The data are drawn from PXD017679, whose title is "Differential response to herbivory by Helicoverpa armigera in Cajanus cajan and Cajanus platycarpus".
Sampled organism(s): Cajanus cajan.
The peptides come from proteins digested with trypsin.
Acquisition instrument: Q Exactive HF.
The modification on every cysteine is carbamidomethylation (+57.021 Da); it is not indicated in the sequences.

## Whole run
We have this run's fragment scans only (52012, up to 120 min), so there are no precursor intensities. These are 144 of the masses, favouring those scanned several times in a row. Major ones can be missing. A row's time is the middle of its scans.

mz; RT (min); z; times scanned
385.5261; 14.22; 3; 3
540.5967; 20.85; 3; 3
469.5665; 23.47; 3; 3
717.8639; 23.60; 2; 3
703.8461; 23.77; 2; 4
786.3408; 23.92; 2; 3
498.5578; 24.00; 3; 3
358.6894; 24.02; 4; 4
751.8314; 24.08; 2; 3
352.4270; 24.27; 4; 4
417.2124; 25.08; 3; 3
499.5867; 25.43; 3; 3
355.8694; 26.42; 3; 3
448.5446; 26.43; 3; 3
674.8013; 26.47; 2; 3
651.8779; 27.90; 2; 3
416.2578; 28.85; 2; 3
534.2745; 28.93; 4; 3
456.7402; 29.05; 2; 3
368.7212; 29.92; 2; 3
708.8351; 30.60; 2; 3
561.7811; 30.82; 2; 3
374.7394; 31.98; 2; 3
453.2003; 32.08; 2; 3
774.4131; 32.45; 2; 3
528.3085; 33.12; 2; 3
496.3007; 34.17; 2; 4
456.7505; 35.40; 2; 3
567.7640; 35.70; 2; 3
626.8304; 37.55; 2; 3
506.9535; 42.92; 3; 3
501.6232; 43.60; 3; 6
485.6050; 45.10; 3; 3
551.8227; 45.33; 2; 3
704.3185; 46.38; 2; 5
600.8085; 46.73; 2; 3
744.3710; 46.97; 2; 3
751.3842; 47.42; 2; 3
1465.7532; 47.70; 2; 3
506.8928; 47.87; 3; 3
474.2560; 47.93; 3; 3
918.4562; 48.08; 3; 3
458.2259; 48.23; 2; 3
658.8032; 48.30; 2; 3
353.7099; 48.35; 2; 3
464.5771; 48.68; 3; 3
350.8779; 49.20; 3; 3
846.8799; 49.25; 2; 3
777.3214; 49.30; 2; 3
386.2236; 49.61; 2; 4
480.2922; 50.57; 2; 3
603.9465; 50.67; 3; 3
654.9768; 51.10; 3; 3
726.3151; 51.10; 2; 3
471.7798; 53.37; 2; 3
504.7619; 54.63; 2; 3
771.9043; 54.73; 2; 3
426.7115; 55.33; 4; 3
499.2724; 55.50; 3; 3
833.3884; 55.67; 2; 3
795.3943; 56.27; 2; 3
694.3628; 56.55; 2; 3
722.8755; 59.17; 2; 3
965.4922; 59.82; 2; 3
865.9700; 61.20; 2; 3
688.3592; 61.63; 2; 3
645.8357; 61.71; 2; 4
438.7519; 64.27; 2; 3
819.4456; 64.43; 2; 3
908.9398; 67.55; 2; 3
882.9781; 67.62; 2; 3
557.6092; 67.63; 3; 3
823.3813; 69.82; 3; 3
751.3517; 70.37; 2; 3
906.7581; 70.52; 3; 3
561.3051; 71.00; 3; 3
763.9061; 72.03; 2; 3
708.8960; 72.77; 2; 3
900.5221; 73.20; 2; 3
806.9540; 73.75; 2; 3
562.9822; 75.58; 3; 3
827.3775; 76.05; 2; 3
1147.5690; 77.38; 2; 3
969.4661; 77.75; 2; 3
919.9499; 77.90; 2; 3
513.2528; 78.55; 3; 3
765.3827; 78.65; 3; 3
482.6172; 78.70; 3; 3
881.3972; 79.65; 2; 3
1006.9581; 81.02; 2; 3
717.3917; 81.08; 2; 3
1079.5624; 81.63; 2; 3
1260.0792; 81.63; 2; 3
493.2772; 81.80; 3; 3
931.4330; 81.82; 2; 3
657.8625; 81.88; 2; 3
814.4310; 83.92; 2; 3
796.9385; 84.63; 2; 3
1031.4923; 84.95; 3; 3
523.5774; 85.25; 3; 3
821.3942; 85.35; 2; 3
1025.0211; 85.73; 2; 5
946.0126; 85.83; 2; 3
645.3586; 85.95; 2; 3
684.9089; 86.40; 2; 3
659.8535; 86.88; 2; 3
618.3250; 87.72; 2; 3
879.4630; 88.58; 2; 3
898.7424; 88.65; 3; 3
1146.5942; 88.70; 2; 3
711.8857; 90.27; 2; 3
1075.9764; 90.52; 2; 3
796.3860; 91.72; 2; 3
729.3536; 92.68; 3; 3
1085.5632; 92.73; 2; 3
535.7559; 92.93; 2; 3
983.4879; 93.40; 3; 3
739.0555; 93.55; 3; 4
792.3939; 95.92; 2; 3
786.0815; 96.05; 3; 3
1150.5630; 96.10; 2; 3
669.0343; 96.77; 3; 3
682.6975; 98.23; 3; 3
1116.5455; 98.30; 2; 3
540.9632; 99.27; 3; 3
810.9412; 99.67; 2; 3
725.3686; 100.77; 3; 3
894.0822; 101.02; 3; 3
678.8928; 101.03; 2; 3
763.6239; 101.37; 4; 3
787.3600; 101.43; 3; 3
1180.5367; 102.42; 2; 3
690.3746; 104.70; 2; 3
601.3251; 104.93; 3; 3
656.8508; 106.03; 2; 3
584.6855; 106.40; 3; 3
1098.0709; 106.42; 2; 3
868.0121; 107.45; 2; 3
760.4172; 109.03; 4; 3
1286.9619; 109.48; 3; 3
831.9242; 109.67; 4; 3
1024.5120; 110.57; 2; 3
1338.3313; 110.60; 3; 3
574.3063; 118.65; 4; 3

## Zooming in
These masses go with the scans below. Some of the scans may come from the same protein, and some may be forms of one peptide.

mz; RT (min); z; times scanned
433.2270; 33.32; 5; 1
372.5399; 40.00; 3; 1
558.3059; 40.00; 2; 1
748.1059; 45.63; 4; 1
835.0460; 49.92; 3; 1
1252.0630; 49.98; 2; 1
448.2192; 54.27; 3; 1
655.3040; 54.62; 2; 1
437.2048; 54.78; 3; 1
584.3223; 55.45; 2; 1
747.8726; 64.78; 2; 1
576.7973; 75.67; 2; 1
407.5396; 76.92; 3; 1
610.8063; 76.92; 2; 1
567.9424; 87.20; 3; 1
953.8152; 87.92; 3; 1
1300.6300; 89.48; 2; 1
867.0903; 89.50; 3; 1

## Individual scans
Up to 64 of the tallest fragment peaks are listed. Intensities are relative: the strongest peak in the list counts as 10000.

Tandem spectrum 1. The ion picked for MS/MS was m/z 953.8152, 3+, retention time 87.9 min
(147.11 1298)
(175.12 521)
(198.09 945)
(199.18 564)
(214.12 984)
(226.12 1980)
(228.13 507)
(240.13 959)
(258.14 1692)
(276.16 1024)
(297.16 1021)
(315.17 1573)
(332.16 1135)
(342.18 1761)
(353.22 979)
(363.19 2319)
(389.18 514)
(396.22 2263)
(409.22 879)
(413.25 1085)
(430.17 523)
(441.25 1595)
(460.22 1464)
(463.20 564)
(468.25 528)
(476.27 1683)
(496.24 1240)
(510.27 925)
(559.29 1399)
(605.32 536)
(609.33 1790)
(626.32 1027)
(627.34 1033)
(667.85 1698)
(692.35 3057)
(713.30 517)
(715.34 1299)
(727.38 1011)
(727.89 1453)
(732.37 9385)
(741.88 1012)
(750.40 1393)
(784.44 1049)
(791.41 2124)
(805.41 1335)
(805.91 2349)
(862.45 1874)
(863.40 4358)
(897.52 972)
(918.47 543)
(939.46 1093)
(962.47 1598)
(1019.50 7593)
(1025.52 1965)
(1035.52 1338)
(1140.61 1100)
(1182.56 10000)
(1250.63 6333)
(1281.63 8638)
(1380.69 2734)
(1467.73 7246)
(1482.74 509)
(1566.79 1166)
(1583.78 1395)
Plausible peptides:
* KLENWLIENHGFQPQYAVSELSEK (very strong, 99%)
Peak annotations:
(147.11 1298) [y1]
(175.12 521) [none]
(198.09 945) [none]
(199.18 564) [none]
(214.12 984) [none]
(226.12 1980) [none]
(228.13 507) [none]
(240.13 959) [none]
(258.14 1692) [y2-H2O]
(276.16 1024) [y2]
(297.16 1021) [none]
(315.17 1573) [none]
(332.16 1135) [none]
(342.18 1761) [none]
(353.22 979) [b3-H2O]
(363.19 2319) [y3]
(389.18 514) [PQY internal]
(396.22 2263) [none]
(409.22 879) [none]
(413.25 1085) [none]
(430.17 523) [ENW internal]
(441.25 1595) [none]
(460.22 1464) [PQYA internal]
(463.20 564) [none]
(468.25 528) [b4-NH3]
(476.27 1683) [y4]
(496.24 1240) [none]
(510.27 925) [none]
(559.29 1399) [PQYAV internal]
(605.32 536) [y5]
(609.33 1790) [none]
(626.32 1027) [none]
(627.34 1033) [none]
(667.85 1698) [b11^2]
(692.35 3057) [y6]
(713.30 517) [none]
(715.34 1299) [none]
(727.38 1011) [none]
(727.89 1453) [none]
(732.37 9385) [none]
(741.88 1012) [none]
(750.40 1393) [none]
(784.44 1049) [b6]
(791.41 2124) [y7]
(805.41 1335) [b13^2]
(805.91 2349) [b13^2 M+1]
(862.45 1874) [y8]
(863.40 4358) [none]
(897.52 972) [b7]
(918.47 543) [none]
(939.46 1093) [none]
(962.47 1598) [none]
(1019.50 7593) [none]
(1025.52 1965) [y9]
(1035.52 1338) [none]
(1140.61 1100) [b9]
(1182.56 10000) [none]
(1250.63 6333) [y11]
(1281.63 8638) [none]
(1380.69 2734) [none]
(1467.73 7246) [none]
(1482.74 509) [none]
(1566.79 1166) [none]
(1583.78 1395) [none]

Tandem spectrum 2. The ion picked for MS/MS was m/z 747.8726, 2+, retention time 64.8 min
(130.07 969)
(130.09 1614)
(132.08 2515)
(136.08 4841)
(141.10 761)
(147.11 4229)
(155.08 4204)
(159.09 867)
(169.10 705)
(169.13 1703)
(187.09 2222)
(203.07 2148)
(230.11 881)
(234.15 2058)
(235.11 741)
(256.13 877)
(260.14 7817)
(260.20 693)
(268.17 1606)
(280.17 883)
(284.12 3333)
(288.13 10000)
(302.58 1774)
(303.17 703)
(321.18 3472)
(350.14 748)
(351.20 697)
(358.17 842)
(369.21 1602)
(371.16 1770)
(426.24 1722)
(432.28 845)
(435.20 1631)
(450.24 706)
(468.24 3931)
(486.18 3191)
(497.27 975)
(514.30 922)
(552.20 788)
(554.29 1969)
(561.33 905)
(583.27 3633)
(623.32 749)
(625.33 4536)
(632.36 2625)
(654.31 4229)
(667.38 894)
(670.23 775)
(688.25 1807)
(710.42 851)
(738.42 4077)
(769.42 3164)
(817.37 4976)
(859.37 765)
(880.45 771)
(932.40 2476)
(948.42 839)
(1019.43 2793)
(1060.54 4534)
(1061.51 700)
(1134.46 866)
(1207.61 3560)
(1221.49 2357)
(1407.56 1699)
Plausible peptides:
* TWFYQHAETALK (very strong, 99%)
Peak annotations:
(130.07 969) [none]
(130.09 1614) [y1-NH3]
(132.08 2515) [none]
(136.08 4841) [immonium Y]
(141.10 761) [none]
(147.11 4229) [y1]
(155.08 4204) [none]
(159.09 867) [immonium W]
(169.10 705) [none]
(169.13 1703) [none]
(187.09 2222) [none]
(203.07 2148) [none]
(230.11 881) [none]
(234.15 2058) [none]
(235.11 741) [none]
(256.13 877) [none]
(260.14 7817) [a2]
(260.20 693) [y2]
(268.17 1606) [none]
(280.17 883) [none]
(284.12 3333) [none]
(288.13 10000) [b2]
(302.58 1774) [none]
(303.17 703) [none]
(321.18 3472) [none]
(350.14 748) [none]
(351.20 697) [none]
(358.17 842) [none]
(369.21 1602) [none]
(371.16 1770) [none]
(426.24 1722) [none]
(432.28 845) [y4]
(435.20 1631) [b3]
(450.24 706) [none]
(468.24 3931) [none]
(486.18 3191) [none]
(497.27 975) [none]
(514.30 922) [none]
(552.20 788) [none]
(554.29 1969) [none]
(561.33 905) [y5]
(583.27 3633) [none]
(623.32 749) [none]
(625.33 4536) [none]
(632.36 2625) [y6]
(654.31 4229) [none]
(667.38 894) [none]
(670.23 775) [none]
(688.25 1807) [none]
(710.42 851) [none]
(738.42 4077) [none]
(769.42 3164) [y7]
(817.37 4976) [none]
(859.37 765) [none]
(880.45 771) [y8-NH3]
(932.40 2476) [none]
(948.42 839) [none]
(1019.43 2793) [none]
(1060.54 4534) [y9]
(1061.51 700) [none]
(1134.46 866) [none]
(1207.61 3560) [y10]
(1221.49 2357) [none]
(1407.56 1699) [none]
Probably mixed in: APVTQQLPGESDSDYADFSSK, charge 3, m/z 748.01; its peaks: b2 169.10 | y2 234.15 | b3 268.17 | y3 321.18 | b4 369.21 | y4 468.24 | b5 497.27 | y5 583.27 | b6 625.33 | y6 654.31 | b7 738.42 | y7 817.37 | y8 932.40 | y9 1019.43 | y10 1134.46 | y11 1221.49 | y13 1407.56

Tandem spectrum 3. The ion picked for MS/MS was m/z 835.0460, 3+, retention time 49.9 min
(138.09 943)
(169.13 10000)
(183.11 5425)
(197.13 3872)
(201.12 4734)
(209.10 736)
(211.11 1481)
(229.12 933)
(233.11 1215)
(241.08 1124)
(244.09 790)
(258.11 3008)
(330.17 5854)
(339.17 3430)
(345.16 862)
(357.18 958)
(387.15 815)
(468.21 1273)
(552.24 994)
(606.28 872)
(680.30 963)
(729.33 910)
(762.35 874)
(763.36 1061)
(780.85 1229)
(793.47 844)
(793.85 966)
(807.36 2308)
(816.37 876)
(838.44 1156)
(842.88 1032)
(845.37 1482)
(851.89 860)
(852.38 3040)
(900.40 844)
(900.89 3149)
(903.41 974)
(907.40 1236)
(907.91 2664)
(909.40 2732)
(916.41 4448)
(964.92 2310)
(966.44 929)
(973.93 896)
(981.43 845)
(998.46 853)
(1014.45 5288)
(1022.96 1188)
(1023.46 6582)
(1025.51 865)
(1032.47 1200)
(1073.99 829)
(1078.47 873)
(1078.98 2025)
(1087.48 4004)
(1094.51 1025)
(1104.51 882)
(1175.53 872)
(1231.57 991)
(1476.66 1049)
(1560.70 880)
Plausible peptides:
* EVQEEEQAHLETAHAEVDQPVD (strong, 90%)
Peak annotations:
(138.09 943) [none]
(169.13 10000) [PV-CO internal]
(183.11 5425) [none]
(197.13 3872) [PV internal]
(201.12 4734) [a2]
(209.10 736) [AH internal]
(211.11 1481) [b2-H2O]
(229.12 933) [b2]
(233.11 1215) [y2]
(241.08 1124) [none]
(244.09 790) [DQ internal]
(258.11 3008) [QE internal]
(330.17 5854) [y3]
(339.17 3430) [b3-H2O]
(345.16 862) [none]
(357.18 958) [b3]
(387.15 815) [QEE internal]
(468.21 1273) [b4-H2O]
(552.24 994) [none]
(606.28 872) [none]
(680.30 963) [none]
(729.33 910) [none]
(762.35 874) [none]
(763.36 1061) [none]
(780.85 1229) [none]
(793.47 844) [none]
(793.85 966) [none]
(807.36 2308) [b14-H2O^2]
(816.37 876) [b14^2]
(838.44 1156) [none]
(842.88 1032) [b15-H2O^2]
(845.37 1482) [none]
(851.89 860) [b15^2]
(852.38 3040) [none]
(900.40 844) [none]
(900.89 3149) [none]
(903.41 974) [none]
(907.40 1236) [b16-H2O^2]
(907.91 2664) [b16-H2O^2 M+1]
(909.40 2732) [none]
(916.41 4448) [b16^2]
(964.92 2310) [none]
(966.44 929) [none]
(973.93 896) [none]
(981.43 845) [none]
(998.46 853) [none]
(1014.45 5288) [b18-H2O^2]
(1022.96 1188) [none]
(1023.46 6582) [b18^2]
(1025.51 865) [none]
(1032.47 1200) [none]
(1073.99 829) [y19^2]
(1078.47 873) [b19-H2O^2]
(1078.98 2025) [none]
(1087.48 4004) [b19^2]
(1094.51 1025) [none]
(1104.51 882) [none]
(1175.53 872) [b10-H2O]
(1231.57 991) [none]
(1476.66 1049) [b13-H2O]
(1560.70 880) [none]

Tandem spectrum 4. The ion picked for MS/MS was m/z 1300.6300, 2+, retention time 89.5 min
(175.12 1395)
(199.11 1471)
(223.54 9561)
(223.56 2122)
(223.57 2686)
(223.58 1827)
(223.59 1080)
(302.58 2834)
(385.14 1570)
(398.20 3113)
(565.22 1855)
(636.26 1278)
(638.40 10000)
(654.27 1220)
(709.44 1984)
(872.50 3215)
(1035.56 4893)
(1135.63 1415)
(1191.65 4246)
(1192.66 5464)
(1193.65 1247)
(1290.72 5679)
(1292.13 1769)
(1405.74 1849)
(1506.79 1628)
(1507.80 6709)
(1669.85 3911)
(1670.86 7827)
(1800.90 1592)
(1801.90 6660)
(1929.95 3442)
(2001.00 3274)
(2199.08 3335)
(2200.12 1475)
Plausible peptides:
* QGDTPTAQMYTDVGVYYAPGPVLR with an M+1 precursor (moderate, 80%)
* QGDTPTAQ(+0.98)MYTDVGVYYAPGPVLR (very weak, 10%)
Peak annotations for the leading candidate:
(175.12 1395) [y1]
(199.11 1471) [none]
(223.54 9561) [none]
(223.56 2122) [none]
(223.57 2686) [none]
(223.58 1827) [none]
(223.59 1080) [none]
(302.58 2834) [none]
(385.14 1570) [b4-NH3]
(398.20 3113) [PTAQ internal]
(565.22 1855) [none]
(636.26 1278) [none]
(638.40 10000) [y6]
(654.27 1220) [b7-NH3]
(709.44 1984) [y7]
(872.50 3215) [y8]
(1035.56 4893) [y9]
(1135.63 1415) [none]
(1191.65 4246) [y11]
(1192.66 5464) [y11 M+1]
(1193.65 1247) [none]
(1290.72 5679) [y12]
(1292.13 1769) [none]
(1405.74 1849) [y13]
(1506.79 1628) [y14]
(1507.80 6709) [y14 M+1]
(1669.85 3911) [y15]
(1670.86 7827) [y15 M+1]
(1800.90 1592) [y16]
(1801.90 6660) [y16 M+1]
(1929.95 3442) [none]
(2001.00 3274) [none]
(2199.08 3335) [none]
(2200.12 1475) [none]

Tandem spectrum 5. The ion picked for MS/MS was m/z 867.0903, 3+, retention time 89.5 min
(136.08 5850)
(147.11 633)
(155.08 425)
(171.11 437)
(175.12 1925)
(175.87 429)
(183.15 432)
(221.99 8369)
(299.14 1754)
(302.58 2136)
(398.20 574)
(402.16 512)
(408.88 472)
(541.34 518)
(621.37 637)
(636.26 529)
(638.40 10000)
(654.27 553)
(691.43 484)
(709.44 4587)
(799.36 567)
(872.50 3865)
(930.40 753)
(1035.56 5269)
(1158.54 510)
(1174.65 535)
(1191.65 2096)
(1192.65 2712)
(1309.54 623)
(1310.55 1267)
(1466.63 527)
Plausible peptides:
* QGDTPTAQMYTDVGVYYAPGPVLR (strong, 90%)
Peak annotations:
(136.08 5850) [immonium Y]
(147.11 633) [none]
(155.08 425) [PG internal]
(171.11 437) [none]
(175.12 1925) [y1]
(175.87 429) [none]
(183.15 432) [none]
(221.99 8369) [none]
(299.14 1754) [none]
(302.58 2136) [none]
(398.20 574) [PTAQ internal]
(402.16 512) [b4]
(408.88 472) [none]
(541.34 518) [y5]
(621.37 637) [y6-NH3]
(636.26 529) [none]
(638.40 10000) [y6]
(654.27 553) [b7-NH3]
(691.43 484) [none]
(709.44 4587) [y7]
(799.36 567) [b8]
(872.50 3865) [y8]
(930.40 753) [b9]
(1035.56 5269) [y9]
(1158.54 510) [none]
(1174.65 535) [none]
(1191.65 2096) [y11]
(1192.65 2712) [y11 M+1]
(1309.54 623) [b12]
(1310.55 1267) [none]
(1466.63 527) [none]

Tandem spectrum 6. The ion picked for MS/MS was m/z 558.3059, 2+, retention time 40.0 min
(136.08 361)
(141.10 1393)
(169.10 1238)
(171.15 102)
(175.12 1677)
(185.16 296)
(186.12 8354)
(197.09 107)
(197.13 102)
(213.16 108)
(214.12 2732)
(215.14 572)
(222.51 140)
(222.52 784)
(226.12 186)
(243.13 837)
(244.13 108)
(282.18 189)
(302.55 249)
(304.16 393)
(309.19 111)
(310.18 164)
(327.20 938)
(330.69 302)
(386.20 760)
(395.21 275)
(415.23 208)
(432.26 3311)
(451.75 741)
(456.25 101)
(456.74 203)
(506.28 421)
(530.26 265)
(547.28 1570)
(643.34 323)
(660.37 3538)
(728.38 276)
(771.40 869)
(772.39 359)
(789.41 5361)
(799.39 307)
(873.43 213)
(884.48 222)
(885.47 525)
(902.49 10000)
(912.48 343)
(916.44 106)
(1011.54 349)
Plausible peptides:
* NVLEIDKER (very strong, 99%)
Peak annotations:
(136.08 361) [none]
(141.10 1393) [none]
(169.10 1238) [none]
(171.15 102) [none]
(175.12 1677) [y1]
(185.16 296) [VL-CO internal]
(186.12 8354) [a2]
(197.09 107) [b2-NH3]
(197.13 102) [none]
(213.16 108) [VL internal]
(214.12 2732) [b2]
(215.14 572) [LE-CO internal]
(222.51 140) [none]
(222.52 784) [none]
(226.12 186) [none]
(243.13 837) [LE internal]
(244.13 108) [DK internal]
(282.18 189) [none]
(302.55 249) [none]
(304.16 393) [y2]
(309.19 111) [b3-H2O]
(310.18 164) [b3-NH3]
(327.20 938) [b3]
(330.69 302) [y5^2]
(386.20 760) [y6-H2O^2]
(395.21 275) [y6^2]
(415.23 208) [y3-NH3]
(432.26 3311) [y3]
(451.75 741) [y7^2]
(456.25 101) [b4]
(456.74 203) [none]
(506.28 421) [none]
(530.26 265) [y4-NH3]
(547.28 1570) [y4]
(643.34 323) [y5-NH3]
(660.37 3538) [y5]
(728.38 276) [none]
(771.40 869) [y6-H2O]
(772.39 359) [y6-NH3]
(789.41 5361) [y6]
(799.39 307) [none]
(873.43 213) [none]
(884.48 222) [y7-H2O]
(885.47 525) [y7-NH3]
(902.49 10000) [y7]
(912.48 343) [none]
(916.44 106) [none]
(1011.54 349) [none]

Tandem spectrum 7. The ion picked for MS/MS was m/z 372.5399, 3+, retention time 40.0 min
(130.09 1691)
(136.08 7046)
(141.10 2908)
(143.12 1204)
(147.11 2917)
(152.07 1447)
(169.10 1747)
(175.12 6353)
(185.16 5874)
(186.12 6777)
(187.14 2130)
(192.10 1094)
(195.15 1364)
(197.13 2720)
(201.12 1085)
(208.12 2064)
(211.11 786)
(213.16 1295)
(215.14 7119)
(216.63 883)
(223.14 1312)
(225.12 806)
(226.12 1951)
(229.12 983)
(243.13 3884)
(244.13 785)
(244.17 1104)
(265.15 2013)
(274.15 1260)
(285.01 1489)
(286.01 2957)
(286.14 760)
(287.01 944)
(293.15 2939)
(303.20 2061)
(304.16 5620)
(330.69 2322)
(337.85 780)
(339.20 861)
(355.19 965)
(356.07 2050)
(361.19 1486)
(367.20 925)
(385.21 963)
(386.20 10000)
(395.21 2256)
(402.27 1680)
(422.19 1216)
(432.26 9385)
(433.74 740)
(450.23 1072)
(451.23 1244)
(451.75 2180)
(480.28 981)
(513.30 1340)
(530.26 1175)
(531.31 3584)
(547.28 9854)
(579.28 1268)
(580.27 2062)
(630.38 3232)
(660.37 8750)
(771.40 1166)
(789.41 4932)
The same neutral mass as scan 6, at another charge and at about the same time. The peaks in common include that scan's y2, y3, y4, y5, y5^2, y6, y6^2 and y7^2.
Plausible peptides:
* NVLEIDKER (very strong, 99%)
Peak annotations:
(130.09 1691) [none]
(136.08 7046) [none]
(141.10 2908) [none]
(143.12 1204) [none]
(147.11 2917) [none]
(152.07 1447) [none]
(169.10 1747) [none]
(175.12 6353) [y1]
(185.16 5874) [VL-CO internal]
(186.12 6777) [a2]
(187.14 2130) [none]
(192.10 1094) [none]
(195.15 1364) [none]
(197.13 2720) [none]
(201.12 1085) [ID-CO internal]
(208.12 2064) [y3-NH3^2]
(211.11 786) [none]
(213.16 1295) [VL internal]
(215.14 7119) [LE-CO internal]
(216.63 883) [y3^2]
(223.14 1312) [none]
(225.12 806) [LE-H2O internal]
(226.12 1951) [none]
(229.12 983) [ID internal]
(243.13 3884) [LE internal]
(244.13 785) [DK internal]
(244.17 1104) [none]
(265.15 2013) [none]
(274.15 1260) [y4^2]
(285.01 1489) [none]
(286.01 2957) [none]
(286.14 760) [none]
(287.01 944) [none]
(293.15 2939) [none]
(303.20 2061) [none]
(304.16 5620) [y2]
(330.69 2322) [y5^2]
(337.85 780) [none]
(339.20 861) [none]
(355.19 965) [none]
(356.07 2050) [none]
(361.19 1486) [none]
(367.20 925) [none]
(385.21 963) [none]
(386.20 10000) [y6-H2O^2]
(395.21 2256) [y6^2]
(402.27 1680) [none]
(422.19 1216) [none]
(432.26 9385) [y3]
(433.74 740) [none]
(450.23 1072) [none]
(451.23 1244) [none]
(451.75 2180) [y7^2]
(480.28 981) [none]
(513.30 1340) [none]
(530.26 1175) [y4-NH3]
(531.31 3584) [none]
(547.28 9854) [y4]
(579.28 1268) [none]
(580.27 2062) [none]
(630.38 3232) [none]
(660.37 8750) [y5]
(771.40 1166) [y6-H2O]
(789.41 4932) [y6]

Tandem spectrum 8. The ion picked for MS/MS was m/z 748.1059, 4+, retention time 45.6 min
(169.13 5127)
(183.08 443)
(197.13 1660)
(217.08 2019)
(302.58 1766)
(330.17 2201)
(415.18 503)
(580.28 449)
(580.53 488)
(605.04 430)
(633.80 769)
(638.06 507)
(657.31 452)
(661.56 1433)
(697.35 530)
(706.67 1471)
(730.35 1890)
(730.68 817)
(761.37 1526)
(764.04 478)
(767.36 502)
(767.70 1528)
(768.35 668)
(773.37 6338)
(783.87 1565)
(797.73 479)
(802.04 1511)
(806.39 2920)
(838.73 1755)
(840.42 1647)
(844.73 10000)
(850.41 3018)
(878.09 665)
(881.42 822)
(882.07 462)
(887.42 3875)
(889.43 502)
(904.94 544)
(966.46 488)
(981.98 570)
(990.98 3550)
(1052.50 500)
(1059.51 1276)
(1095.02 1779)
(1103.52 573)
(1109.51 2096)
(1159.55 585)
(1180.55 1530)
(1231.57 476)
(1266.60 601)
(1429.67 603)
Against scan 3, the neutral mass is about 486.28 Da heavier. Recurring here: that scan's y3. Shifted by that mass, divided by the ion's charge: that scan's b14^2 to 1059.51 (b18^2 here), b15^2 to 1095.02 (b19^2 here), b16^2 to 1159.55 (b20^2 here), b18^2 to 1266.60 (b22^2 here).
Plausible peptides:
* KTEKEVQEEEQAHLETAHAEVDQPVD (strong, 90%)
Peak annotations:
(169.13 5127) [PV-CO internal]
(183.08 443) [none]
(197.13 1660) [PV internal]
(217.08 2019) [none]
(302.58 1766) [none]
(330.17 2201) [y3]
(415.18 503) [none]
(580.28 449) [none]
(580.53 488) [none]
(605.04 430) [none]
(633.80 769) [none]
(638.06 507) [none]
(657.31 452) [none]
(661.56 1433) [none]
(697.35 530) [none]
(706.67 1471) [b18^3]
(730.35 1890) [b19^3]
(730.68 817) [none]
(761.37 1526) [none]
(764.04 478) [none]
(767.36 502) [none]
(767.70 1528) [none]
(768.35 668) [none]
(773.37 6338) [b20^3]
(783.87 1565) [b13^2]
(797.73 479) [none]
(802.04 1511) [none]
(806.39 2920) [b21^3]
(838.73 1755) [none]
(840.42 1647) [b14^2]
(844.73 10000) [b22^3]
(850.41 3018) [none]
(878.09 665) [none]
(881.42 822) [none]
(882.07 462) [none]
(887.42 3875) [b23^3]
(889.43 502) [none]
(904.94 544) [b15^2]
(966.46 488) [none]
(981.98 570) [b17-H2O^2]
(990.98 3550) [b17^2]
(1052.50 500) [none]
(1059.51 1276) [b18^2]
(1095.02 1779) [b19^2]
(1103.52 573) [none]
(1109.51 2096) [none]
(1159.55 585) [b20^2]
(1180.55 1530) [none]
(1231.57 476) [none]
(1266.60 601) [b22^2]
(1429.67 603) [b12]

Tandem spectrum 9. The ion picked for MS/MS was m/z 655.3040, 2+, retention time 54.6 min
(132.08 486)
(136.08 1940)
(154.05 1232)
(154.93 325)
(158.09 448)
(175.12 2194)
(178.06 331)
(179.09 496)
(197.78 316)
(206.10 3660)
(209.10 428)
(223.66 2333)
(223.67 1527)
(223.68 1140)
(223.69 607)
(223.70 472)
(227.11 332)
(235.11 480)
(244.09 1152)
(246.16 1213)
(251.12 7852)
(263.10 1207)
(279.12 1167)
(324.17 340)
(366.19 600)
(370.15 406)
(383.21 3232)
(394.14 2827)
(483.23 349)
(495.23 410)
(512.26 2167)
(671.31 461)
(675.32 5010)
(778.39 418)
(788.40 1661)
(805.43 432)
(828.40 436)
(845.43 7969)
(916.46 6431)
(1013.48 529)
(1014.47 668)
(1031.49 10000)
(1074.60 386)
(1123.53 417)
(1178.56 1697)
Plausible peptides:
* MFDAGLYEHAR (very strong, 99%)
Peak annotations:
(132.08 486) [none]
(136.08 1940) [immonium Y]
(154.05 1232) [none]
(154.93 325) [none]
(158.09 448) [y1-NH3]
(175.12 2194) [y1]
(178.06 331) [none]
(179.09 496) [none]
(197.78 316) [none]
(206.10 3660) [none]
(209.10 428) [HA internal]
(223.66 2333) [none]
(223.67 1527) [none]
(223.68 1140) [none]
(223.69 607) [none]
(223.70 472) [none]
(227.11 332) [none]
(235.11 480) [FD-CO internal]
(244.09 1152) [DAG internal]
(246.16 1213) [y2]
(251.12 7852) [a2]
(263.10 1207) [FD internal]
(279.12 1167) [b2]
(324.17 340) [none]
(366.19 600) [y3-NH3]
(370.15 406) [none]
(383.21 3232) [y3]
(394.14 2827) [b3]
(483.23 349) [none]
(495.23 410) [y4-NH3]
(512.26 2167) [y4]
(671.31 461) [none]
(675.32 5010) [y5]
(778.39 418) [none]
(788.40 1661) [y6]
(805.43 432) [none]
(828.40 436) [y7-NH3]
(845.43 7969) [y7]
(916.46 6431) [y8]
(1013.48 529) [y9-H2O]
(1014.47 668) [y9-NH3]
(1031.49 10000) [y9]
(1074.60 386) [none]
(1123.53 417) [none]
(1178.56 1697) [y10]

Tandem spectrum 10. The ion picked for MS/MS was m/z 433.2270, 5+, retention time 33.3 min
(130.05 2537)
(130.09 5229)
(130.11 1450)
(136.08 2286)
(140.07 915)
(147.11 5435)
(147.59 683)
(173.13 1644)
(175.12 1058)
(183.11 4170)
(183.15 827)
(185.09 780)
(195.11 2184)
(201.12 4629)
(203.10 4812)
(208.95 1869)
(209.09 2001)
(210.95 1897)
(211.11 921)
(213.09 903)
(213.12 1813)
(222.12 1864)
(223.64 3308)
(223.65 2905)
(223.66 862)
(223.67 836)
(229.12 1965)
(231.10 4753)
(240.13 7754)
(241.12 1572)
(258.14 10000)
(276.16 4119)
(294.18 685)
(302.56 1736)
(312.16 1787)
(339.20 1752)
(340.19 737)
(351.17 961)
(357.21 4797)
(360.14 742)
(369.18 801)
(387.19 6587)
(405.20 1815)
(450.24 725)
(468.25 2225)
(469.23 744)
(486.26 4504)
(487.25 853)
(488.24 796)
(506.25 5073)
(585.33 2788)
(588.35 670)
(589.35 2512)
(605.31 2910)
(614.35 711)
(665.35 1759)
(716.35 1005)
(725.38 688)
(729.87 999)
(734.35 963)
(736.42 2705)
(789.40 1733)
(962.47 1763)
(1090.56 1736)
Plausible peptides: not identified

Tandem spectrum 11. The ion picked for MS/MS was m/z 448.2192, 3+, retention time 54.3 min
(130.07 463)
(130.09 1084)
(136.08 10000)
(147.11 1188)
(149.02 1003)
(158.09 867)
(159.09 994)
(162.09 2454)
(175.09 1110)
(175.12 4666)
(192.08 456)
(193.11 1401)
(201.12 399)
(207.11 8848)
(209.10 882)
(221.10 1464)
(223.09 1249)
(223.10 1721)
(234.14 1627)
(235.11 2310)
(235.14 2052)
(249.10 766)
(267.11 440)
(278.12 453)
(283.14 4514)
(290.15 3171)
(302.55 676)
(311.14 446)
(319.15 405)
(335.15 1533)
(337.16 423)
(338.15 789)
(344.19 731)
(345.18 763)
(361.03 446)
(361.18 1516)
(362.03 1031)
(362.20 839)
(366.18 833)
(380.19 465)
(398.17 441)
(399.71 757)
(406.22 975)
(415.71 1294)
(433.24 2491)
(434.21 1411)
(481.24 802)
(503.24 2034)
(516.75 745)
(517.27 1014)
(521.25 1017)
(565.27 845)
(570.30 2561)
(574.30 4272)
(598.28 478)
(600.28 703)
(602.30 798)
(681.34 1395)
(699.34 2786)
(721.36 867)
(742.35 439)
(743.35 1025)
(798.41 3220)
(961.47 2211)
Plausible peptides:
* FSFPEINDAFR (very weak, 30%)
Peak annotations:
(130.07 463) [none]
(130.09 1084) [none]
(136.08 10000) [none]
(147.11 1188) [none]
(149.02 1003) [none]
(158.09 867) [y1-NH3]
(159.09 994) [none]
(162.09 2454) [none]
(175.09 1110) [none]
(175.12 4666) [y1]
(192.08 456) [none]
(193.11 1401) [none]
(201.12 399) [none]
(207.11 8848) [a2]
(209.10 882) [none]
(221.10 1464) [none]
(223.09 1249) [none]
(223.10 1721) [none]
(234.14 1627) [none]
(235.11 2310) [b2]
(235.14 2052) [none]
(249.10 766) [none]
(267.11 440) [none]
(278.12 453) [none]
(283.14 4514) [none]
(290.15 3171) [none]
(302.55 676) [none]
(311.14 446) [none]
(319.15 405) [none]
(335.15 1533) [none]
(337.16 423) [none]
(338.15 789) [none]
(344.19 731) [none]
(345.18 763) [none]
(361.03 446) [none]
(361.18 1516) [none]
(362.03 1031) [none]
(362.20 839) [none]
(366.18 833) [none]
(380.19 465) [none]
(398.17 441) [none]
(399.71 757) [none]
(406.22 975) [none]
(415.71 1294) [none]
(433.24 2491) [none]
(434.21 1411) [none]
(481.24 802) [y8^2]
(503.24 2034) [none]
(516.75 745) [none]
(517.27 1014) [none]
(521.25 1017) [none]
(565.27 845) [none]
(570.30 2561) [none]
(574.30 4272) [none]
(598.28 478) [none]
(600.28 703) [none]
(602.30 798) [none]
(681.34 1395) [none]
(699.34 2786) [none]
(721.36 867) [b6]
(742.35 439) [none]
(743.35 1025) [none]
(798.41 3220) [none]
(961.47 2211) [y8]

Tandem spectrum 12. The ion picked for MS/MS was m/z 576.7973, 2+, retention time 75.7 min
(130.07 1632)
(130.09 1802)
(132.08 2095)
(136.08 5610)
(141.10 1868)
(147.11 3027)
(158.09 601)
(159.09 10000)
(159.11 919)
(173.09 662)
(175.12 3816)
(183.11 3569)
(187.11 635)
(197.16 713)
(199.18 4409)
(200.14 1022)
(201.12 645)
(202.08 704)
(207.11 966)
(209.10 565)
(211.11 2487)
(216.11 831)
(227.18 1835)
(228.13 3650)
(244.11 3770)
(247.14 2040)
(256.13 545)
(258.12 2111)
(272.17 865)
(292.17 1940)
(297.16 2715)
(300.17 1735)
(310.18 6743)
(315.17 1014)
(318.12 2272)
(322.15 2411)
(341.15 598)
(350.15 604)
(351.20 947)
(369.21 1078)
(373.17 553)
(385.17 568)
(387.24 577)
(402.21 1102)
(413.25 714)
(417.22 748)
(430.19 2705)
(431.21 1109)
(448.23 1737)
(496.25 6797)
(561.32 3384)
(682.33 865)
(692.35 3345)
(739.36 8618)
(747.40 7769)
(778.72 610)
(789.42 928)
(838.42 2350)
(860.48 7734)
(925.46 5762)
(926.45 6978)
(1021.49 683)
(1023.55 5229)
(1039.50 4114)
Plausible peptides:
* INSVGWWYK (very strong, 99%)
Peak annotations:
(130.07 1632) [none]
(130.09 1802) [y1-NH3]
(132.08 2095) [none]
(136.08 5610) [immonium Y]
(141.10 1868) [none]
(147.11 3027) [y1]
(158.09 601) [none]
(159.09 10000) [immonium W]
(159.11 919) [SV-CO internal]
(173.09 662) [none]
(175.12 3816) [none]
(183.11 3569) [none]
(187.11 635) [SV internal]
(197.16 713) [none]
(199.18 4409) [none]
(200.14 1022) [a2]
(201.12 645) [none]
(202.08 704) [NS internal]
(207.11 966) [none]
(209.10 565) [none]
(211.11 2487) [b2-NH3]
(216.11 831) [GW-CO internal]
(227.18 1835) [none]
(228.13 3650) [b2]
(244.11 3770) [GW internal]
(247.14 2040) [none]
(256.13 545) [none]
(258.12 2111) [none]
(272.17 865) [none]
(292.17 1940) [y2-H2O]
(297.16 2715) [b3-H2O]
(300.17 1735) [none]
(310.18 6743) [y2]
(315.17 1014) [b3]
(318.12 2272) [none]
(322.15 2411) [WY-CO internal]
(341.15 598) [none]
(350.15 604) [WY internal]
(351.20 947) [none]
(369.21 1078) [none]
(373.17 553) [WW internal]
(385.17 568) [none]
(387.24 577) [none]
(402.21 1102) [none]
(413.25 714) [none]
(417.22 748) [none]
(430.19 2705) [GWW internal]
(431.21 1109) [none]
(448.23 1737) [none]
(496.25 6797) [y3]
(561.32 3384) [none]
(682.33 865) [y4]
(692.35 3345) [none]
(739.36 8618) [y5]
(747.40 7769) [none]
(778.72 610) [none]
(789.42 928) [none]
(838.42 2350) [y6]
(860.48 7734) [none]
(925.46 5762) [y7]
(926.45 6978) [none]
(1021.49 683) [y8-H2O]
(1023.55 5229) [none]
(1039.50 4114) [y8]

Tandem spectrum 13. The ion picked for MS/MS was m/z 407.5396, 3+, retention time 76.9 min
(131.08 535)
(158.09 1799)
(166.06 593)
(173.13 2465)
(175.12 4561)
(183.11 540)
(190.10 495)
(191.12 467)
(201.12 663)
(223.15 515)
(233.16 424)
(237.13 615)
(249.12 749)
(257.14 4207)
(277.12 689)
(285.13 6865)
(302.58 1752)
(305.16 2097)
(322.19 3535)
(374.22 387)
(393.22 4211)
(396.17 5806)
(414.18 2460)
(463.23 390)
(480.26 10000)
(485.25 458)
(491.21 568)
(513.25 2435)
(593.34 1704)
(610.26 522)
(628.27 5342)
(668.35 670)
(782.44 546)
Plausible peptides:
* HFEVDLSAFR (very strong, 99%)
Peak annotations:
(131.08 535) [none]
(158.09 1799) [y1-NH3]
(166.06 593) [none]
(173.13 2465) [LS-CO internal]
(175.12 4561) [y1]
(183.11 540) [LS-H2O internal]
(190.10 495) [none]
(191.12 467) [none]
(201.12 663) [LS internal]
(223.15 515) [none]
(233.16 424) [none]
(237.13 615) [none]
(249.12 749) [FE-CO internal]
(257.14 4207) [a2]
(277.12 689) [FE internal]
(285.13 6865) [b2]
(302.58 1752) [none]
(305.16 2097) [y2-NH3]
(322.19 3535) [y2]
(374.22 387) [none]
(393.22 4211) [y3]
(396.17 5806) [b3-H2O]
(414.18 2460) [b3]
(463.23 390) [y4-NH3]
(480.26 10000) [y4]
(485.25 458) [a4]
(491.21 568) [FEVD internal]
(513.25 2435) [b4]
(593.34 1704) [y5]
(610.26 522) [b5-H2O]
(628.27 5342) [b5]
(668.35 670) [none]
(782.44 546) [none]

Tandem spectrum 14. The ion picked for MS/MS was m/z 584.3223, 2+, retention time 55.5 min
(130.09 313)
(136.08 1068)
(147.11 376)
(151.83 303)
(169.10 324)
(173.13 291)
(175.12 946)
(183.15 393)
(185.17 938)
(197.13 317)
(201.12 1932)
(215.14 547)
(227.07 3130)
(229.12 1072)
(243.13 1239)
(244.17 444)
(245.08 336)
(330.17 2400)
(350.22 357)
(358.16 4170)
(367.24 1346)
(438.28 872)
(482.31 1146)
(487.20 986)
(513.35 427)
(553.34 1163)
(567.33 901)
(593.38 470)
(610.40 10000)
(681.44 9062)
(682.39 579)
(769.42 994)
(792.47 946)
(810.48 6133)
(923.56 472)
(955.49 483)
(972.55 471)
Plausible peptides:
* (+42.01)-SDLEAPLRPK (very strong, 99%)
Peak annotations:
(130.09 313) [y1-NH3]
(136.08 1068) [none]
(147.11 376) [y1]
(151.83 303) [none]
(169.10 324) [AP internal]
(173.13 291) [none]
(175.12 946) [none]
(183.15 393) [none]
(185.17 938) [none]
(197.13 317) [none]
(201.12 1932) [DL-CO internal]
(215.14 547) [LE-CO internal]
(227.07 3130) [b2-H2O]
(229.12 1072) [DL internal]
(243.13 1239) [LE internal]
(244.17 444) [y2]
(245.08 336) [b2]
(330.17 2400) [a3]
(350.22 357) [none]
(358.16 4170) [b3]
(367.24 1346) [PLR internal]
(438.28 872) [APLR internal]
(482.31 1146) [none]
(487.20 986) [b4]
(513.35 427) [y4]
(553.34 1163) [none]
(567.33 901) [none]
(593.38 470) [y5-NH3]
(610.40 10000) [y5]
(681.44 9062) [y6]
(682.39 579) [none]
(769.42 994) [none]
(792.47 946) [y7-H2O]
(810.48 6133) [y7]
(923.56 472) [y8]
(955.49 483) [none]
(972.55 471) [none]

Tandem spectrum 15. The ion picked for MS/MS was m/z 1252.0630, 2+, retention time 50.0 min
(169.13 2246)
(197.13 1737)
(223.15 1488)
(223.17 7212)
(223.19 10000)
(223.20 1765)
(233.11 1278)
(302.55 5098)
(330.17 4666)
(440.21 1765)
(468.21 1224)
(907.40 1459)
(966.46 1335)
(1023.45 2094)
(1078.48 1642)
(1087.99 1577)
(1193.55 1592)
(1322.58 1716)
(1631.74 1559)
The same neutral mass as scan 3, at another charge and at about the same time. Recurring here: that scan's b18^2, y2 and y3.
Plausible peptides:
* EVQEEEQAHLETAHAEVDQPVD (strong, 90%)
Peak annotations:
(169.13 2246) [none]
(197.13 1737) [none]
(223.15 1488) [none]
(223.17 7212) [none]
(223.19 10000) [none]
(223.20 1765) [none]
(233.11 1278) [y2]
(302.55 5098) [none]
(330.17 4666) [y3]
(440.21 1765) [y4-H2O]
(468.21 1224) [b4-H2O]
(907.40 1459) [b16-H2O^2]
(966.46 1335) [none]
(1023.45 2094) [b18^2]
(1078.48 1642) [b19-H2O^2]
(1087.99 1577) [none]
(1193.55 1592) [b10]
(1322.58 1716) [b11]
(1631.74 1559) [b14]

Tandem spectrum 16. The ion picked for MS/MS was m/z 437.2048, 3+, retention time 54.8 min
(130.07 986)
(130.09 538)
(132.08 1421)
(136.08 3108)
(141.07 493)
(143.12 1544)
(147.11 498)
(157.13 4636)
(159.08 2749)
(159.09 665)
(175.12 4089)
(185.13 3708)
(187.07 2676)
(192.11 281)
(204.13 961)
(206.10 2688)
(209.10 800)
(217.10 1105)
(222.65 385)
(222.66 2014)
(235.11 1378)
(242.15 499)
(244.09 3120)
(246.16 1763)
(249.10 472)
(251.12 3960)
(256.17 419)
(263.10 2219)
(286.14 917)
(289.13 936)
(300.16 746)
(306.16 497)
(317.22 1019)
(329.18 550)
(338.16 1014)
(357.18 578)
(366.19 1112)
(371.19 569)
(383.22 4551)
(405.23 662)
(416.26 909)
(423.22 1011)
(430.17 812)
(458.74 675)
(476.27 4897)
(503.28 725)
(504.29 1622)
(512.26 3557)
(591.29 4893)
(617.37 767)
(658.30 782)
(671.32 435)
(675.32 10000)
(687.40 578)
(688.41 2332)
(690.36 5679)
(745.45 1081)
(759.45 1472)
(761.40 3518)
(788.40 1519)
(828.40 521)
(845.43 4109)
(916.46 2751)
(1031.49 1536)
The same neutral mass as scan 9, in a different charge state and at about the same time. The peaks in common include scan 9's y2, y3, y4, y5, y6, y7, y8 and y9.
Plausible peptides:
* MFDAGLYEHAR (very strong, 99%)
Peak annotations:
(130.07 986) [none]
(130.09 538) [none]
(132.08 1421) [none]
(136.08 3108) [immonium Y]
(141.07 493) [none]
(143.12 1544) [none]
(147.11 498) [none]
(157.13 4636) [none]
(159.08 2749) [none]
(159.09 665) [none]
(175.12 4089) [y1]
(185.13 3708) [none]
(187.07 2676) [none]
(192.11 281) [y3^2]
(204.13 961) [none]
(206.10 2688) [none]
(209.10 800) [none]
(217.10 1105) [none]
(222.65 385) [none]
(222.66 2014) [none]
(235.11 1378) [none]
(242.15 499) [AGL internal]
(244.09 3120) [DAG internal]
(246.16 1763) [y2]
(249.10 472) [none]
(251.12 3960) [a2]
(256.17 419) [none]
(263.10 2219) [none]
(286.14 917) [none]
(289.13 936) [none]
(300.16 746) [none]
(306.16 497) [y8^3]
(317.22 1019) [none]
(329.18 550) [none]
(338.16 1014) [y5^2]
(357.18 578) [DAGL internal]
(366.19 1112) [y3-NH3]
(371.19 569) [none]
(383.22 4551) [y3]
(405.23 662) [none]
(416.26 909) [none]
(423.22 1011) [y7^2]
(430.17 812) [YEH internal]
(458.74 675) [y8^2]
(476.27 4897) [none]
(503.28 725) [none]
(504.29 1622) [none]
(512.26 3557) [y4]
(591.29 4893) [none]
(617.37 767) [none]
(658.30 782) [y5-NH3]
(671.32 435) [none]
(675.32 10000) [y5]
(687.40 578) [none]
(688.41 2332) [none]
(690.36 5679) [none]
(745.45 1081) [none]
(759.45 1472) [none]
(761.40 3518) [none]
(788.40 1519) [y6]
(828.40 521) [y7-NH3]
(845.43 4109) [y7]
(916.46 2751) [y8]
(1031.49 1536) [y9]
Probably mixed in: LAAIGELGK, charge 2, m/z 436.27; its peaks: y1 147.11 | b2 185.13 | y2 204.13 | b3 256.17 | y3 317.22 | y5 503.28 | y7 687.40

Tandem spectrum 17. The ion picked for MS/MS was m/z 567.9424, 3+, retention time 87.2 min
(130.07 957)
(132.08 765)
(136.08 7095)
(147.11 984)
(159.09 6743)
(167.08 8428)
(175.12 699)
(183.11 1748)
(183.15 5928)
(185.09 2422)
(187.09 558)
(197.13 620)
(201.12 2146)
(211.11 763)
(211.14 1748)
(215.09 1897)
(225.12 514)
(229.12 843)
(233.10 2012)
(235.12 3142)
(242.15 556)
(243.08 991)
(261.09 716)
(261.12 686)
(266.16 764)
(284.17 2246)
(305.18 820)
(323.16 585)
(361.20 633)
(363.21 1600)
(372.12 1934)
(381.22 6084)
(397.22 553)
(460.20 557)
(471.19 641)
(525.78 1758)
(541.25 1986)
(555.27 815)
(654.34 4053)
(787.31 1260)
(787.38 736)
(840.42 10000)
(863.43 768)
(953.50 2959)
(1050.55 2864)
Plausible peptides:
* EMEVYPIWLCPHK (very strong, 99%)
Peak annotations:
(130.07 957) [none]
(132.08 765) [none]
(136.08 7095) [immonium Y]
(147.11 984) [y1]
(159.09 6743) [immonium W]
(167.08 8428) [none]
(175.12 699) [none]
(183.11 1748) [none]
(183.15 5928) [PI-CO internal]
(185.09 2422) [none]
(187.09 558) [none]
(197.13 620) [none]
(201.12 2146) [EV-CO internal]
(211.11 763) [EV-H2O internal]
(211.14 1748) [PI internal]
(215.09 1897) [none]
(225.12 514) [none]
(229.12 843) [EV internal]
(233.10 2012) [a2]
(235.12 3142) [PH internal]
(242.15 556) [none]
(243.08 991) [b2-H2O]
(261.09 716) [b2]
(261.12 686) [YP internal]
(266.16 764) [y2-H2O]
(284.17 2246) [y2]
(305.18 820) [none]
(323.16 585) [none]
(361.20 633) [none]
(363.21 1600) [y3-H2O]
(372.12 1934) [b3-H2O]
(381.22 6084) [y3]
(397.22 553) [PIW internal]
(460.20 557) [WLC internal]
(471.19 641) [b4-H2O]
(525.78 1758) [y8^2]
(541.25 1986) [y4]
(555.27 815) [none]
(654.34 4053) [y5]
(787.31 1260) [none]
(787.38 736) [none]
(840.42 10000) [y6]
(863.43 768) [none]
(953.50 2959) [y7]
(1050.55 2864) [y8]

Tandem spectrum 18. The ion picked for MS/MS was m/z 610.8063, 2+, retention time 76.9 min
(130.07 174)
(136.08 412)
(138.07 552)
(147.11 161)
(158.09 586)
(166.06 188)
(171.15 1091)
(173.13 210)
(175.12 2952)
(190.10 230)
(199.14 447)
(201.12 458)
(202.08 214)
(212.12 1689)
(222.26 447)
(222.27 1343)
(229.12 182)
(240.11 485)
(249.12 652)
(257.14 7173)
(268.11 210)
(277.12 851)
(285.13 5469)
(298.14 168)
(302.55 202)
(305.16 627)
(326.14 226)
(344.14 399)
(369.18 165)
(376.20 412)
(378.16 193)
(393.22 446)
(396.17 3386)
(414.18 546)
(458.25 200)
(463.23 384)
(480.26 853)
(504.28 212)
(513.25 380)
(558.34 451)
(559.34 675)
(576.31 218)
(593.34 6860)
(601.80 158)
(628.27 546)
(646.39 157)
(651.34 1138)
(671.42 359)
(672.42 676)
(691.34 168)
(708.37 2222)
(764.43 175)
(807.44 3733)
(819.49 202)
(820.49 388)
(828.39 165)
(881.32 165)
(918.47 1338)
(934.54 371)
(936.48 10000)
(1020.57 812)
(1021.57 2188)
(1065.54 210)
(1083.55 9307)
Same neutral mass as scan 13, in a different charge state and at about the same time. The peaks in common include scan 13's b2, b3, b4, b5, y1, y3, y4 and y5.
Plausible peptides:
* HFEVDLSAFR (very strong, 99%)
Peak annotations:
(130.07 174) [none]
(136.08 412) [none]
(138.07 552) [none]
(147.11 161) [none]
(158.09 586) [y1-NH3]
(166.06 188) [none]
(171.15 1091) [none]
(173.13 210) [LS-CO internal]
(175.12 2952) [y1]
(190.10 230) [none]
(199.14 447) [none]
(201.12 458) [LS internal]
(202.08 214) [none]
(212.12 1689) [none]
(222.26 447) [none]
(222.27 1343) [none]
(229.12 182) [EV internal]
(240.11 485) [none]
(249.12 652) [FE-CO internal]
(257.14 7173) [a2]
(268.11 210) [none]
(277.12 851) [FE internal]
(285.13 5469) [b2]
(298.14 168) [none]
(302.55 202) [none]
(305.16 627) [y2-NH3]
(326.14 226) [EVD-H2O internal]
(344.14 399) [EVD internal]
(369.18 165) [none]
(376.20 412) [y3-NH3]
(378.16 193) [none]
(393.22 446) [y3]
(396.17 3386) [b3-H2O]
(414.18 546) [b3]
(458.25 200) [none]
(463.23 384) [y4-NH3]
(480.26 853) [y4]
(504.28 212) [none]
(513.25 380) [b4]
(558.34 451) [none]
(559.34 675) [none]
(576.31 218) [y5-NH3]
(593.34 6860) [y5]
(601.80 158) [parent-H2O^2]
(628.27 546) [b5]
(646.39 157) [none]
(651.34 1138) [none]
(671.42 359) [none]
(672.42 676) [none]
(691.34 168) [y6-NH3]
(708.37 2222) [y6]
(764.43 175) [none]
(807.44 3733) [y7]
(819.49 202) [none]
(820.49 388) [none]
(828.39 165) [b7]
(881.32 165) [none]
(918.47 1338) [y8-H2O]
(934.54 371) [none]
(936.48 10000) [y8]
(1020.57 812) [none]
(1021.57 2188) [none]
(1065.54 210) [y9-H2O]
(1083.55 9307) [y9]

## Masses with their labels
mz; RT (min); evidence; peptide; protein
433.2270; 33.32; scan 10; unknown; -
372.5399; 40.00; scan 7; NVLEIDKER; Cell elongation protein diminuto (A0A151TMT0)
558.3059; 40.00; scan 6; NVLEIDKER; Cell elongation protein diminuto (A0A151TMT0)
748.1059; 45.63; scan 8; KTEKEVQEEEQAHLETAHAEVDQPVD; Cell elongation protein diminuto (A0A151TMT0)
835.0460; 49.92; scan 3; EVQEEEQAHLETAHAEVDQPVD; Cell elongation protein diminuto (A0A151TMT0)
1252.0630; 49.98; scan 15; EVQEEEQAHLETAHAEVDQPVD; Cell elongation protein diminuto (A0A151TMT0)
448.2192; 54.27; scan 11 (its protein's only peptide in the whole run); FSFPEINDAFR (only a guess); Calcium-binding atopy-related autoantigen 1 (A0A151RW68), if the peptide is right (rests on one peptide)
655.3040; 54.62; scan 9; MFDAGLYEHAR; Cell elongation protein diminuto (A0A151TMT0)
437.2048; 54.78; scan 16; MFDAGLYEHAR; Cell elongation protein diminuto (A0A151TMT0)
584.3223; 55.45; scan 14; (+42.01)-SDLEAPLRPK; Cell elongation protein diminuto (A0A151TMT0)
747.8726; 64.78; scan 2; TWFYQHAETALK; Cell elongation protein diminuto (A0A151TMT0)
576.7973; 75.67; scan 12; INSVGWWYK; Cell elongation protein diminuto (A0A151TMT0)
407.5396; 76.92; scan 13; HFEVDLSAFR; Cell elongation protein diminuto (A0A151TMT0)
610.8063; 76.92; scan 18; HFEVDLSAFR; Cell elongation protein diminuto (A0A151TMT0)
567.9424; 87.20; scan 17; EMEVYPIWLCPHK; Cell elongation protein diminuto (A0A151TMT0)
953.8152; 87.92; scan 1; KLENWLIENHGFQPQYAVSELSEK; Cell elongation protein diminuto (A0A151TMT0)
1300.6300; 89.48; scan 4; QGDTPTAQMYTDVGVYYAPGPVLR with an M+1 precursor (uncertain); Cell elongation protein diminuto (A0A151TMT0)
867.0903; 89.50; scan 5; QGDTPTAQMYTDVGVYYAPGPVLR; Cell elongation protein diminuto (A0A151TMT0)

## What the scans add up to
- Scans 1, 2, 3, 4, 5, 6, 7, 8, 9, 12, 13, 14, 15, 16, 17 and 18: 11 peptides of Cell elongation protein diminuto (KK1_021996, A0A151TMT0). These scans cover residues 2-11, 106-124, 163-183, 273-285, 307-330, 342-365, 370-380 and 401-426 of its 426 residues.